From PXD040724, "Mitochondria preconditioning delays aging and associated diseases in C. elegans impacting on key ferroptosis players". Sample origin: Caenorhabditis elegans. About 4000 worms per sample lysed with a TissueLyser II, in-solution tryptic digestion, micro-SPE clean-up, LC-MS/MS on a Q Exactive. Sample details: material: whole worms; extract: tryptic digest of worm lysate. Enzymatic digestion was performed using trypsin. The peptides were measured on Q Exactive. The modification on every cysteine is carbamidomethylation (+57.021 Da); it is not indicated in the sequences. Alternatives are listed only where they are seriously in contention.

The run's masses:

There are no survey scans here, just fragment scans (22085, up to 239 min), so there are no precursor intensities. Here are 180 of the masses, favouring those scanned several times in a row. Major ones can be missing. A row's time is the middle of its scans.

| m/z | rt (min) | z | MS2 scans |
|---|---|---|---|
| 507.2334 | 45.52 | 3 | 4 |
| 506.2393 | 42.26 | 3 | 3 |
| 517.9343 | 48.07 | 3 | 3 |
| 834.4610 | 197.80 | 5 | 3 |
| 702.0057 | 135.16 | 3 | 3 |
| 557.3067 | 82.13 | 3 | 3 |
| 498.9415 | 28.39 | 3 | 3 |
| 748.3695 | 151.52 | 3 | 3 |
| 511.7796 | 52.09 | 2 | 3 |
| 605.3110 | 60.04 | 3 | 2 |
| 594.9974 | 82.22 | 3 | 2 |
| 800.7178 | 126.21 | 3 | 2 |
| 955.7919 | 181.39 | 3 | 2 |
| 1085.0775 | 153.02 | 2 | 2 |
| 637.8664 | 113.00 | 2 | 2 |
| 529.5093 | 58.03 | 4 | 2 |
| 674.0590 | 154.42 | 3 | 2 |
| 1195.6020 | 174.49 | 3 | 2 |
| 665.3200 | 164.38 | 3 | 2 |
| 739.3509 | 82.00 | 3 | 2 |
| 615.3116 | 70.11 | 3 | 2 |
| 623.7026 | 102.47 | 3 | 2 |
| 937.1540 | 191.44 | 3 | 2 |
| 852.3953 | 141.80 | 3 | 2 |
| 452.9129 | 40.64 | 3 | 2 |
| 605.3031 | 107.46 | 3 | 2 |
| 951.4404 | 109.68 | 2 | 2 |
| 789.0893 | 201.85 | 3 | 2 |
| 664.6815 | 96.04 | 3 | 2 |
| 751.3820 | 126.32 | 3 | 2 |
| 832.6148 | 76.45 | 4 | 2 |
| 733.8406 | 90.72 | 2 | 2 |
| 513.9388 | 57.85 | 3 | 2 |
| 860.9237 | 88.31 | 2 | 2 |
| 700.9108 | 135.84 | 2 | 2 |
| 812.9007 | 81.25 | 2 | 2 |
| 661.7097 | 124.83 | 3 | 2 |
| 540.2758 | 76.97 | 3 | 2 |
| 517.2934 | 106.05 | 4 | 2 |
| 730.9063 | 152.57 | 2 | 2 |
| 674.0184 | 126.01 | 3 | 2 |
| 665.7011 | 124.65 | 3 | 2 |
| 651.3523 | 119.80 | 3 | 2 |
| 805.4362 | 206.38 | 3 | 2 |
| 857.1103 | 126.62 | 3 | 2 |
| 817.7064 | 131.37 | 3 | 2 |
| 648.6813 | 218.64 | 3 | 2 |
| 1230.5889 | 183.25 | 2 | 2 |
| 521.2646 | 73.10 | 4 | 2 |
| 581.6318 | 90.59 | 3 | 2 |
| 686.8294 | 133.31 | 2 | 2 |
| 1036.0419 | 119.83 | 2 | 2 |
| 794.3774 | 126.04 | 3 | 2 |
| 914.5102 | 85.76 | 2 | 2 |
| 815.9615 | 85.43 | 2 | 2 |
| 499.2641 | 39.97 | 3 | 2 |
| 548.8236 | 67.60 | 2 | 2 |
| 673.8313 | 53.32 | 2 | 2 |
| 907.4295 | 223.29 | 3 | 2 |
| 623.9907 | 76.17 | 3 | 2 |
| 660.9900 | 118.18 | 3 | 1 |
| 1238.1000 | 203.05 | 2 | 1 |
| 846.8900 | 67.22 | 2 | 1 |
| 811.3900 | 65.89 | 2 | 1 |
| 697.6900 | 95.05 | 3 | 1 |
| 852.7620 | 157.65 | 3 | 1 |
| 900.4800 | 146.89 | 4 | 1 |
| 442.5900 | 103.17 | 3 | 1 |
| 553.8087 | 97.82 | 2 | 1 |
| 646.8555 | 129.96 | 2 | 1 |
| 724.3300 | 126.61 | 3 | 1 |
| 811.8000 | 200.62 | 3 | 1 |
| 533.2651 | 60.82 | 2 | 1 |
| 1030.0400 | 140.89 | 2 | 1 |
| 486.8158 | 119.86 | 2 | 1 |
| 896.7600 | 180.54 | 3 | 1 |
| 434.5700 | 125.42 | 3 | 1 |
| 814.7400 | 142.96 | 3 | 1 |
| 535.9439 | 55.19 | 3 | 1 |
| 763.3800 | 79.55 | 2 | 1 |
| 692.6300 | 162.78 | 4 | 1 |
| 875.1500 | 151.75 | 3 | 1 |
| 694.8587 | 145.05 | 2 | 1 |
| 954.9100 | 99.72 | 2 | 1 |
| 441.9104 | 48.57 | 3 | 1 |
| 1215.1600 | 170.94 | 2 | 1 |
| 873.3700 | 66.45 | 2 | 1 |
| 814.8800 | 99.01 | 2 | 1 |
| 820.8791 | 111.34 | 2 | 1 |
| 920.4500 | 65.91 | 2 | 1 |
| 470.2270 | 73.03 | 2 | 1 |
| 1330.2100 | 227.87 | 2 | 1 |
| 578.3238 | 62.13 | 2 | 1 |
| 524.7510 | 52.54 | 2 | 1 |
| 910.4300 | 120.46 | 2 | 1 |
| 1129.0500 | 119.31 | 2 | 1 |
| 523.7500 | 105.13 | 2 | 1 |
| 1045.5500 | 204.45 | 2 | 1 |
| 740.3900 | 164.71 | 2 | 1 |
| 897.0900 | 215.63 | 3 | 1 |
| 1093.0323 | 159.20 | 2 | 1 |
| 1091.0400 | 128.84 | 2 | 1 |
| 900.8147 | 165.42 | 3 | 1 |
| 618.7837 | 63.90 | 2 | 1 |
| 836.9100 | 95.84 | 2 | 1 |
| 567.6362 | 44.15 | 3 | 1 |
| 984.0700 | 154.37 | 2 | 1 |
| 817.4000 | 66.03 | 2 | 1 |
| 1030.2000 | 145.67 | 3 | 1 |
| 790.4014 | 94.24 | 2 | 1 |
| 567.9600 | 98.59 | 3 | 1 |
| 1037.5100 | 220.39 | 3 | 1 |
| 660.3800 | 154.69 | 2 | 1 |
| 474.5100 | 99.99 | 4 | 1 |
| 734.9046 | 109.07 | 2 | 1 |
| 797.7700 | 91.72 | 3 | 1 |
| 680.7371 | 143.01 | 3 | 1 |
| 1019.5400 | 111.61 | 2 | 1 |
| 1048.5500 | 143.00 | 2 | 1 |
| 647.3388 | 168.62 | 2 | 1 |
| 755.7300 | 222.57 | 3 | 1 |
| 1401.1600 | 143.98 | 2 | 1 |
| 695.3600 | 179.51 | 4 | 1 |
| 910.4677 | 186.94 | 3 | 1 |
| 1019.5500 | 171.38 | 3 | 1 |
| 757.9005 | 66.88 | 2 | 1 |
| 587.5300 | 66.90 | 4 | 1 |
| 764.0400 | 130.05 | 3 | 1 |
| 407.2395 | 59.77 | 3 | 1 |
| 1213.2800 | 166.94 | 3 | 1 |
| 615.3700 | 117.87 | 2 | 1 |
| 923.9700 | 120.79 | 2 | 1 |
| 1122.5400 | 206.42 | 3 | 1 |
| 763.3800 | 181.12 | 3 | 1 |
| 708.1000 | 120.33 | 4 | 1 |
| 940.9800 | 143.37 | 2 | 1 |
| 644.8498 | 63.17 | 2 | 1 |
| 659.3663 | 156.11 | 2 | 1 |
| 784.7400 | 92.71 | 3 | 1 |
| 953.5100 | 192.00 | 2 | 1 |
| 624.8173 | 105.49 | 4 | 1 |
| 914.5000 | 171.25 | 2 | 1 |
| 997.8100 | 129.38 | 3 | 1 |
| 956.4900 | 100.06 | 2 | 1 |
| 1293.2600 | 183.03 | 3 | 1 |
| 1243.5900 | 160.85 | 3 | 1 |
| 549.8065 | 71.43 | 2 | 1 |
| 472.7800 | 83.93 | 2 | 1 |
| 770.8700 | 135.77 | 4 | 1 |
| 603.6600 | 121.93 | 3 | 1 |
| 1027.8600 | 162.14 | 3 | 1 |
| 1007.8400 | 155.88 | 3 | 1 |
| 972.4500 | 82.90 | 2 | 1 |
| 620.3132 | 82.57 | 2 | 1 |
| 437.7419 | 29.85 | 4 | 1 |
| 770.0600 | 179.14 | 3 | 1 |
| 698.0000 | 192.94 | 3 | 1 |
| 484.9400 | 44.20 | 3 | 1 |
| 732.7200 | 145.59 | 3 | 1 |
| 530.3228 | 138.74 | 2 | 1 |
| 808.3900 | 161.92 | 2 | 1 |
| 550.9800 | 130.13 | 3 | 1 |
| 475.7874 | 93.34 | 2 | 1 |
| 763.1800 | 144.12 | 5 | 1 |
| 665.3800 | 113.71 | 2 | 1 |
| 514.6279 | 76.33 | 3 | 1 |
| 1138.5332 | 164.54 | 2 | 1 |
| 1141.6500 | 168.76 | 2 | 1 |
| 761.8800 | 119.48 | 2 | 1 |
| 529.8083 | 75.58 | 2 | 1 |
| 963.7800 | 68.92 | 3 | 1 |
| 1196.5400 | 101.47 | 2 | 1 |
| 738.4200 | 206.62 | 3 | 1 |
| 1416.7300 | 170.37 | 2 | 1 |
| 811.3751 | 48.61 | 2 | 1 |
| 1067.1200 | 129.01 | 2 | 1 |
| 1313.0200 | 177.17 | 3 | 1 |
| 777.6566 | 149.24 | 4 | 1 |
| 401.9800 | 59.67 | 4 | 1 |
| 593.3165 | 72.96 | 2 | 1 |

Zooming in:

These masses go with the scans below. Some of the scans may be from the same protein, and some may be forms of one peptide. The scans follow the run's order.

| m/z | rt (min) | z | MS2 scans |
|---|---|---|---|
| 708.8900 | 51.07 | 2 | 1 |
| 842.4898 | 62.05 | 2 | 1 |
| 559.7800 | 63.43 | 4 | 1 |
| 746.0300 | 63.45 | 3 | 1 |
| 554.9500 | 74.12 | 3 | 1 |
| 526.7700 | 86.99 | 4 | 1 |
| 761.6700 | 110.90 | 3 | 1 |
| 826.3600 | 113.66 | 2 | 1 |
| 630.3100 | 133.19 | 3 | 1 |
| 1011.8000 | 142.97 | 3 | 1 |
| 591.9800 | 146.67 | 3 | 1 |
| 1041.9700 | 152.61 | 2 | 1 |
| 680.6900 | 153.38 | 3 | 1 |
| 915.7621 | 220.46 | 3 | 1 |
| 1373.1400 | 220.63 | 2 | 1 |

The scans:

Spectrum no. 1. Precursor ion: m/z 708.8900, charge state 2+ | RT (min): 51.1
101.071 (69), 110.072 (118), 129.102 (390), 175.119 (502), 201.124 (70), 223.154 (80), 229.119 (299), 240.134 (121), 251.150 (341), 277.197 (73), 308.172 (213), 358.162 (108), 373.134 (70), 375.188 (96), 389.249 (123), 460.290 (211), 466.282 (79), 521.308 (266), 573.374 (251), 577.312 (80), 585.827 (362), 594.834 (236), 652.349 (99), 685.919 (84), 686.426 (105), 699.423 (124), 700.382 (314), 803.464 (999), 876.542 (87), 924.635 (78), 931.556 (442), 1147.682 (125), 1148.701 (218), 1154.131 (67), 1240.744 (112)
Matches: {"LDEQKTELATLR": "firm, 99%"}
Protein: Large ribosomal subunit protein uL29 (rpl-35, P34662)
Peak identities: y1 175.119, y3 389.249, y4 460.290, y5 573.374, y7 803.464, y8 931.556, y8^2+ 466.282, y10^2+ 594.834, y11^2+ 652.349, b2 229.119, b3 358.162, y9-H2O^2+ 521.308, y10-H2O^2+ 585.827, a2 201.124, parent-NH3^2+ 700.382, DEQ internal 373.134, Q immonium 101.071

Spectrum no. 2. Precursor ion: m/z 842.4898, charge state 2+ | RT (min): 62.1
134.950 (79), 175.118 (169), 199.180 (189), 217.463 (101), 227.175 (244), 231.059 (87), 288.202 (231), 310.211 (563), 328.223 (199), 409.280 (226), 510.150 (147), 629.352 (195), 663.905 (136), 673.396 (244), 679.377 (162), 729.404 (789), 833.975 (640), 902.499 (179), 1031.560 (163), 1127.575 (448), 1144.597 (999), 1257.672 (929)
Matches: {"LLTVINQTQKQELR": "firm, 99%"}
Protein: Large ribosomal subunit protein uL29 (rpl-35, P34662)
Peak identities: y1 175.118, y2 288.202, y5 673.396, y7 902.499, y9 1144.597, y10 1257.672, y10^2+ 629.352, y12^2+ 729.404, b2 227.175, b3 328.223, y9-NH3 1127.575, b3-H2O 310.211, b4-H2O 409.280, a2 199.180, parent-NH3^2+ 833.975

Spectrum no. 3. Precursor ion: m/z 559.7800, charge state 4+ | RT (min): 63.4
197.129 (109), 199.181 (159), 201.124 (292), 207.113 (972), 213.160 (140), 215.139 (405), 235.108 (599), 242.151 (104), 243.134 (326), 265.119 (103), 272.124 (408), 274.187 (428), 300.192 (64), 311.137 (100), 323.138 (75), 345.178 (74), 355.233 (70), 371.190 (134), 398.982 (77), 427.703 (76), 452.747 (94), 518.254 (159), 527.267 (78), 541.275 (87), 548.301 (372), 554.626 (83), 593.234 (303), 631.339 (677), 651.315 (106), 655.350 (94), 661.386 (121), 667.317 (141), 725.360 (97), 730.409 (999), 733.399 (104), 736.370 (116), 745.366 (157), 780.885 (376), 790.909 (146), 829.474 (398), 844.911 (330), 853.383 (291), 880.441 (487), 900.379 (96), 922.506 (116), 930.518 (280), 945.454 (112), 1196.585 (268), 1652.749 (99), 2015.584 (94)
Matches: {"AYIEAGAAGVHYEDQLGSEKK": "firm, 99%"}
Protein: Bifunctional glyoxylate cycle protein (icl-1, Q10663)
Peak identities: y5 548.301, y6 661.386, y8^2+ 452.747, y9^3+ 345.178, y10 1196.585, y11^2+ 667.317, y13^2+ 745.366, y14^2+ 780.885, y17^2+ 880.441, b2 235.108, b16^2+ 844.911, y13-H2O^2+ 736.370, a2 207.113, IEAG internal 371.190

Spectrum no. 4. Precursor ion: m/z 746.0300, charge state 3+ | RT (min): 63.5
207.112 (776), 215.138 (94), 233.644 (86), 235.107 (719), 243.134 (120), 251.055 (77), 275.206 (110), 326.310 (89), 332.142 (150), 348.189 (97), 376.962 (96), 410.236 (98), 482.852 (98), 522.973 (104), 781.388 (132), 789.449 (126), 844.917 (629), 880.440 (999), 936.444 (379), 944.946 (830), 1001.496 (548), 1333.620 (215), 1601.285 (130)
Matches: {"AYIEAGAAGVHYEDQLGSEKK": "good, 90%"}
Protein: Bifunctional glyoxylate cycle protein (icl-1, Q10663)
Peak identities: y2 275.206, y7 789.449, y11 1333.620, y16^2+ 844.917, y17^2+ 880.440, y18^2+ 944.946, y19^2+ 1001.496, b2 235.107, b3 348.189, y18-NH3^2+ 936.444, a2 207.112, IE-CO internal 215.138, IE internal 243.134

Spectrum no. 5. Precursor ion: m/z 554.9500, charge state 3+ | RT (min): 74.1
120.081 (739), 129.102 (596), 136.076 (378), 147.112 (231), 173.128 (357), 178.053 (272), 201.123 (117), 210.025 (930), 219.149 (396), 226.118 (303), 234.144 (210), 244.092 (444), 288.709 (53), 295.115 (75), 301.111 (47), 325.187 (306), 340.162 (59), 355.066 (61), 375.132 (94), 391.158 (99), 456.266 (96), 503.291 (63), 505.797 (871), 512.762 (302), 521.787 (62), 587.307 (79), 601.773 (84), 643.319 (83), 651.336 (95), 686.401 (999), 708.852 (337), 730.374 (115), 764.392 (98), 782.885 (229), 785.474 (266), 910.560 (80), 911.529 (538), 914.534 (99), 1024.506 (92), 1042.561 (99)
Matches: {"VFDQMMPKPNQISK": "firm, 99%"}
Protein: Bifunctional glyoxylate cycle protein (icl-1, Q10663)
Peak identities: y1 147.112, y2 234.144, y8 911.529, y8^2+ 456.266, y9 1042.561, y9^2+ 521.787, y10^2+ 587.307, y11^2+ 651.336, y12^2+ 708.852, y1-H2O 129.102, a2 219.149, PNQ internal 340.162, DQM internal 375.132, FDQ internal 391.158, F immonium 120.081

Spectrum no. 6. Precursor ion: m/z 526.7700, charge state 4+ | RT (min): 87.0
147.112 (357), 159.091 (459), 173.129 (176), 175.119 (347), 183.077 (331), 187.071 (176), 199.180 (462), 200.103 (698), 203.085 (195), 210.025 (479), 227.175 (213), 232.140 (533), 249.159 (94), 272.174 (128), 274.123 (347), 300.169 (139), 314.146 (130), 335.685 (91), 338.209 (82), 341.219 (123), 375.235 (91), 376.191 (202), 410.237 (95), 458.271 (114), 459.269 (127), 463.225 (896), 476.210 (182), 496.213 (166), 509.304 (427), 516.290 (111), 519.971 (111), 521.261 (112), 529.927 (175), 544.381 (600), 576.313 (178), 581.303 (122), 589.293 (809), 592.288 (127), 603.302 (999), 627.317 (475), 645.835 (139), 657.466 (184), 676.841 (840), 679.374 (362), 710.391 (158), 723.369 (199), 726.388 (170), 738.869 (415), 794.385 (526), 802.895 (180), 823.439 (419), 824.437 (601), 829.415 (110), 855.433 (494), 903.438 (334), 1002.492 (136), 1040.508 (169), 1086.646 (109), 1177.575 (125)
Matches: {"AQLWQWLHHDAKLEDGR at M+1": "firm, 99%"}
Protein: Bifunctional glyoxylate cycle protein (icl-1, Q10663)
Peak identities: y1 175.119, y2 232.140, y4 476.210, y5 589.293, y9 1040.508, y10 1177.575, y11^2+ 645.835, y12^2+ 738.869, y13^2+ 802.895, b2 200.103, b5 627.317, y13-NH3^2+ 794.385, b2-NH3 183.077, b9-NH3^2+ 592.288, W immonium 159.091

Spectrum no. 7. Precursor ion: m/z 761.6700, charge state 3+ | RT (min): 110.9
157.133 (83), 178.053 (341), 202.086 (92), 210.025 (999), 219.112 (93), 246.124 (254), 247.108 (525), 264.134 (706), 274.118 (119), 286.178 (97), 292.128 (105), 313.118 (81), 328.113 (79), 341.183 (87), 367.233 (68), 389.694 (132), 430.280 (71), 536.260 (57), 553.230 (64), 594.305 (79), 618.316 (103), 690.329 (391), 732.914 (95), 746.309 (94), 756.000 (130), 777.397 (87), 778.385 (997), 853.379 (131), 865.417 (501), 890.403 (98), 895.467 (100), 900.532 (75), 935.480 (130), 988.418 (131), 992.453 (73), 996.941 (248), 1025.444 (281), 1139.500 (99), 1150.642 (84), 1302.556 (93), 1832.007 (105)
Matches: {"QYPDKMFAYNCSPSFNWK": "good, 90%"}
Protein: Bifunctional glyoxylate cycle protein (icl-1, Q10663)
Peak identities: y4 594.305, y6 778.385, y6^2+ 389.694, y7 865.417, y8 1025.444, y9 1139.500, y10 1302.556, y14^2+ 890.403, b2 292.128, b2-H2O 274.118, b6-NH3 746.309, a2 264.134, parent-NH3^3+ 756.000, FA internal 219.112, PDK internal 341.183, PDKMFA internal 690.329

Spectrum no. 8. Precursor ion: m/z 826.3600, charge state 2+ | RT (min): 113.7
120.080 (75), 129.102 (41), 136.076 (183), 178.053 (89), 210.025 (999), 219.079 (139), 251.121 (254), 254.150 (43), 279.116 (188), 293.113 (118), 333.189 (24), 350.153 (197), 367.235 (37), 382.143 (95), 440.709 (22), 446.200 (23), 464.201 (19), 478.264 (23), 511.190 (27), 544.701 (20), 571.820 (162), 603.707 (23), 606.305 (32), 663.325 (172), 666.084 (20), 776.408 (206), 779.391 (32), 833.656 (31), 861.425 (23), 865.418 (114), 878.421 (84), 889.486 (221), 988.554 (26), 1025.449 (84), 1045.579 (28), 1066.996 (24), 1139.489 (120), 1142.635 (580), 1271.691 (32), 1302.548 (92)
Against scan 7, this peptide measures about 631.28 Da lighter. Shared peaks include that scan's y7, y8, y9 and y10.
Matches: {"MFAYNCSPSFNWK": "firm, 99%"}
Protein: Bifunctional glyoxylate cycle protein (icl-1, Q10663)
Peak identities: y2 333.189, y7 865.418, y8 1025.449, y9 1139.489, y10 1302.548, b2 279.116, b3 350.153, y1-H2O 129.102, y5-H2O 663.325, a2 251.121, PSFN internal 446.200, F immonium 120.080, Y immonium 136.076

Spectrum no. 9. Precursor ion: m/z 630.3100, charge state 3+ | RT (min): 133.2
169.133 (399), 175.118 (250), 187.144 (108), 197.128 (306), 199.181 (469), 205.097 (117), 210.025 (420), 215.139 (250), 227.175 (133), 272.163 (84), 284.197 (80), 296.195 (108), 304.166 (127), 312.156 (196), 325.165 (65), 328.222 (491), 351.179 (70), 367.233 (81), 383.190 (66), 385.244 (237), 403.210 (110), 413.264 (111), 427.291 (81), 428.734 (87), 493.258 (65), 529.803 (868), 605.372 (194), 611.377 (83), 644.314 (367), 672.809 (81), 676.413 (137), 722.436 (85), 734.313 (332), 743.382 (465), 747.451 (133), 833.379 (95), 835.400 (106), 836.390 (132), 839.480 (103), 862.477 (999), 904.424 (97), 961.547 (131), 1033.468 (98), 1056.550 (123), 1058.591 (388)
Matches: {"RFGAPDVIEAVESDMPR": "firm, 99%"}
Protein: 15-oxoprostaglandin 13-reductase (CELE_F39B2.3, O45496)
Peak identities: y1 175.118, y3 403.210, y6 734.313, y7 833.379, y8 904.424, y9 1033.468, b6 644.314, b7 743.382, b8^2+ 428.734, b9^2+ 493.258, b10 1056.550, PDV internal 312.156, APDV internal 383.190

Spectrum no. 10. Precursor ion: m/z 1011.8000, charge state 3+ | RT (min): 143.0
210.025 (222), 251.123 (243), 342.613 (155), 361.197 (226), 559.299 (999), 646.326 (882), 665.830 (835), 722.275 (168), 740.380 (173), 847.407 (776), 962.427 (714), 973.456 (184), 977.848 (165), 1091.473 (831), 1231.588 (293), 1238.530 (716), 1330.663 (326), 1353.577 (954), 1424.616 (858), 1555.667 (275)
Matches: {"KMVINAMNSGANVFMADFEDSNSPTWR at M+1": "good, 90%"}
Protein: Bifunctional glyoxylate cycle protein (icl-1, Q10663)
Peak identities: y2 361.197, y4 559.299, y5 646.326, y7 847.407, y8 962.427, y9 1091.473, y10 1238.530, y11 1353.577, y12 1424.616, y13 1555.667, b12 1231.588, b13 1330.663, b13^2+ 665.830

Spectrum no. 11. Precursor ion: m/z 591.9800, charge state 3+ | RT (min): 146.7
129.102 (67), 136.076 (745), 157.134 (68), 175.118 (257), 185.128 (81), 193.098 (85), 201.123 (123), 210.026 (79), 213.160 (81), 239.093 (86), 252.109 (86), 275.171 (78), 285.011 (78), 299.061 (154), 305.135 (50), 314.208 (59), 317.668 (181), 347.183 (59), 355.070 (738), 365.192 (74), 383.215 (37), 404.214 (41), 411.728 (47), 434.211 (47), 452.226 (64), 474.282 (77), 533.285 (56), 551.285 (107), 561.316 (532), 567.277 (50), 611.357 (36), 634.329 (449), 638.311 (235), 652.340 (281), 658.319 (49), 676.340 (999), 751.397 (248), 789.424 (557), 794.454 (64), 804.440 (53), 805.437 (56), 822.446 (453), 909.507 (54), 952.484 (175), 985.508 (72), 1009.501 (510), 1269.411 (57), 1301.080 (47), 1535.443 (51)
Matches: {"HNISVTLGYLDSWLR": "firm, 99%"}
Protein: Bifunctional glyoxylate cycle protein (icl-1, Q10663)
Peak identities: y1 175.118, y3 474.282, y4 561.316, y5 676.340, y6 789.424, y7 952.484, y8 1009.501, b2 252.109, b3 365.192, b4 452.226, b5 551.285, b6 652.340, b7^2+ 383.215, b8 822.446, b8^2+ 411.728, b9 985.508, y5-H2O 658.319, b3-H2O 347.183, b4-H2O 434.211, b5-H2O 533.285, b6-H2O 634.329, b6-H2O^2+ 317.668, b8-H2O 804.440, a8 794.454, IS internal 201.123, VTL internal 314.208, Y immonium 136.076
Probable second peptide in the scan: ALIGGALGAAGGILAYEAGK, charge 3, m/z 591.67; its peaks: b2 185.128, y3 275.171, y4 404.214, y5 567.277, y6 638.311, y7 751.397, b12 909.507

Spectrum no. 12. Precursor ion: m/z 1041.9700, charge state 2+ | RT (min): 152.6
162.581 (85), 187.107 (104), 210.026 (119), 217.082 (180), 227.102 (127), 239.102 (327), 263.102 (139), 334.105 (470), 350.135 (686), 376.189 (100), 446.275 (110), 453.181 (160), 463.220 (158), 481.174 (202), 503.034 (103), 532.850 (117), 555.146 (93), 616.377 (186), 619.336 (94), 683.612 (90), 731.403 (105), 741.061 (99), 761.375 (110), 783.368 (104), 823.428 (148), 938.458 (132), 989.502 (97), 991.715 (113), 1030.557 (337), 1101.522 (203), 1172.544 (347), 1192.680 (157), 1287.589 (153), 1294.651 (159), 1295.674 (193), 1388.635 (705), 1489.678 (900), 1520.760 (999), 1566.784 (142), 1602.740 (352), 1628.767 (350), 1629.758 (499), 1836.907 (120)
Matches: {"MSDFLTTDAYDRLVSEGY": "firm, 99%"}
Protein: Bifunctional glyoxylate cycle protein (icl-1, Q10663)
Peak identities: y2 239.102, y7 823.428, y8 938.458, y9 1101.522, y10 1172.544, y11 1287.589, y12 1388.635, y13 1489.678, y14 1602.740, b3 334.105, b4 481.174, b14 1628.767, y3-H2O 350.135, a4 453.181, VS internal 187.107, TD internal 217.082, DF internal 263.102, DFL internal 376.189, SDFL internal 463.220, b14 M+1 1629.758

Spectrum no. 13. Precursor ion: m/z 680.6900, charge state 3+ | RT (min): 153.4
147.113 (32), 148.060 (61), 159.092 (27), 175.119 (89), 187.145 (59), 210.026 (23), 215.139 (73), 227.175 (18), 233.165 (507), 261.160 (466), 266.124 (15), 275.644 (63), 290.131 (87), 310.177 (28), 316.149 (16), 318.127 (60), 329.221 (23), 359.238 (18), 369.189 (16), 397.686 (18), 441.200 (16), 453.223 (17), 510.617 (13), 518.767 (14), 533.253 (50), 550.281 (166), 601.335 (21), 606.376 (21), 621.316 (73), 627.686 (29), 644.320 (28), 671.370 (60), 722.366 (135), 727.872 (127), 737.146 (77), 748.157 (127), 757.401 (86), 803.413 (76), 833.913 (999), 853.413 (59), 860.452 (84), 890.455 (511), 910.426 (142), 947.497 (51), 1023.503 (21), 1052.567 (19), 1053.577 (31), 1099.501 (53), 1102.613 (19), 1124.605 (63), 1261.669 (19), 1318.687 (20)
Matches: {"FLLPDRFQIGMTAPFMR": "firm, 99%"}
Protein: Bifunctional glyoxylate cycle protein (icl-1, Q10663)
Peak identities: y1 175.119, y3 453.223, y4 550.281, y4^2+ 275.644, y5 621.316, y6 722.366, y7 853.413, y8 910.426, y9 1023.503, y12^2+ 727.872, y14^2+ 833.913, y15^2+ 890.455, b2 261.160, b11 1318.687, y4-NH3 533.253, a2 233.165, LL internal 227.175, PDR internal 369.189, PDRFQI internal 757.401

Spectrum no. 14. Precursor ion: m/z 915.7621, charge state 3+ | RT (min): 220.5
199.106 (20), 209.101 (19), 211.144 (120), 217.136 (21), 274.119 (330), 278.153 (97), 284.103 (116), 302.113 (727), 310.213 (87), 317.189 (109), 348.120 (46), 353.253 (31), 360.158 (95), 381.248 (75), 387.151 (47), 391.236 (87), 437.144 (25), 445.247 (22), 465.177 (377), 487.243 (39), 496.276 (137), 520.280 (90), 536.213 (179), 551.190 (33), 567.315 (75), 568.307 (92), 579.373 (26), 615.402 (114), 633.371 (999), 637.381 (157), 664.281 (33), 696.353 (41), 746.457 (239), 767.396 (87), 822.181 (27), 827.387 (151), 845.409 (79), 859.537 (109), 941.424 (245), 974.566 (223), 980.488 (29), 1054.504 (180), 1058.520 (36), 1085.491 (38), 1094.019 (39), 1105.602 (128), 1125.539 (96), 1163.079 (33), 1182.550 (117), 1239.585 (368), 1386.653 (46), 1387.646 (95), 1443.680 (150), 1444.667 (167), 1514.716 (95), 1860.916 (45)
Matches: {"DWYAPIVADAEAGFGGALNCFELMK": "firm, 99%"}
Protein: Bifunctional glyoxylate cycle protein (icl-1, Q10663)
Peak identities: y2 278.153, y3 391.236, y4 520.280, y6 827.387, y7 941.424, y8 1054.504, y9 1125.539, y10 1182.550, y11 1239.585, y12 1386.653, y13 1443.680, y14 1514.716, b2 302.113, b3 465.177, b4 536.213, b7 845.409, b2-H2O 284.103, a2 274.119, PI internal 211.144, PIV internal 310.213, APIV internal 381.248, ADAE internal 387.151, YAPI internal 445.247, PIVAD internal 496.276, NCFE internal 551.190, PIVADA internal 567.315

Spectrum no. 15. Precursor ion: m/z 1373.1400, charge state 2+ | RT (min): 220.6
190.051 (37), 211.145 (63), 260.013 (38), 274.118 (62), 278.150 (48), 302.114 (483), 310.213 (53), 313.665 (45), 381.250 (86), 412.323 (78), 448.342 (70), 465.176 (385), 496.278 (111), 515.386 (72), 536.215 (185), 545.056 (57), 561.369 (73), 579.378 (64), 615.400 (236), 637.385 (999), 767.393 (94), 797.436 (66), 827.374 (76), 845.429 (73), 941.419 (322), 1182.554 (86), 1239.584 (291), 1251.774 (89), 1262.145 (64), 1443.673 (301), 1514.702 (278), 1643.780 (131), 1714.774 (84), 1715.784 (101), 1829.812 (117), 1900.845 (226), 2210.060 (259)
Same neutral mass as scan 14, in a different charge state and at about the same time. Recurring here: that scan's b7, y2, y6, y7, y10, y11, y13 and y14.
Matches: {"DWYAPIVADAEAGFGGALNCFELMK": "firm, 99%"}
Protein: Bifunctional glyoxylate cycle protein (icl-1, Q10663)
Peak identities: y2 278.150, y6 827.374, y7 941.419, y10 1182.554, y11 1239.584, y13 1443.673, y14 1514.702, y15 1643.780, y16 1714.774, y17 1829.812, y18 1900.845, y21 2210.060, b2 302.114, b3 465.176, b4 536.215, b7 845.429, a2 274.118, PI internal 211.145, PIV internal 310.213, APIV internal 381.250, PIVAD internal 496.278, y16 M+1 1715.784

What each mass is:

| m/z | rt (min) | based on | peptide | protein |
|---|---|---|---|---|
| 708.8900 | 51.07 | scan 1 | LDEQKTELATLR | rpl-35 |
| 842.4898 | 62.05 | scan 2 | LLTVINQTQKQELR | rpl-35 |
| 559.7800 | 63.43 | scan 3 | AYIEAGAAGVHYEDQLGSEKK | icl-1 |
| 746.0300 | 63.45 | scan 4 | AYIEAGAAGVHYEDQLGSEKK | icl-1 |
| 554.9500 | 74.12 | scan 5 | VFDQMMPKPNQISK | icl-1 |
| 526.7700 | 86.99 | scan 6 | AQLWQWLHHDAKLEDGR at M+1 | icl-1 |
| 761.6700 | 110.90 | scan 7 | QYPDKMFAYNCSPSFNWK | icl-1 |
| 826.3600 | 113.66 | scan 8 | MFAYNCSPSFNWK | icl-1 |
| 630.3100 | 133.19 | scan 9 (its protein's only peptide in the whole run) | RFGAPDVIEAVESDMPR | 15-oxoprostaglandin 13-reductase (O45496) (rests on one peptide) |
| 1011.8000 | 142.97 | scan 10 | KMVINAMNSGANVFMADFEDSNSPTWR at M+1 | icl-1 |
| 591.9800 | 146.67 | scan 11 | HNISVTLGYLDSWLR | icl-1 |
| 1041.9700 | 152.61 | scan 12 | MSDFLTTDAYDRLVSEGY | icl-1 |
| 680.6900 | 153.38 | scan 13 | FLLPDRFQIGMTAPFMR | icl-1 |
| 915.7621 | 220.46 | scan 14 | DWYAPIVADAEAGFGGALNCFELMK | icl-1 |
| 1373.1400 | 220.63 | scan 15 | DWYAPIVADAEAGFGGALNCFELMK | icl-1 |

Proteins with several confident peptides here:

- Scans 1 and 2: 2 peptides of Large ribosomal subunit protein uL29 (rpl-35, P34662). These scans cover residues 21-32 and 57-70 of its 123 residues.
- Scans 3, 4, 5, 6, 7, 8, 10, 11, 12, 13, 14 and 15: 10 peptides of Bifunctional glyoxylate cycle protein (icl-1, Q10663). These scans cover residues 144-189, 307-324, 535-561, 728-744, 814-827, 854-868, 890-906 and 951-968 of its 968 residues.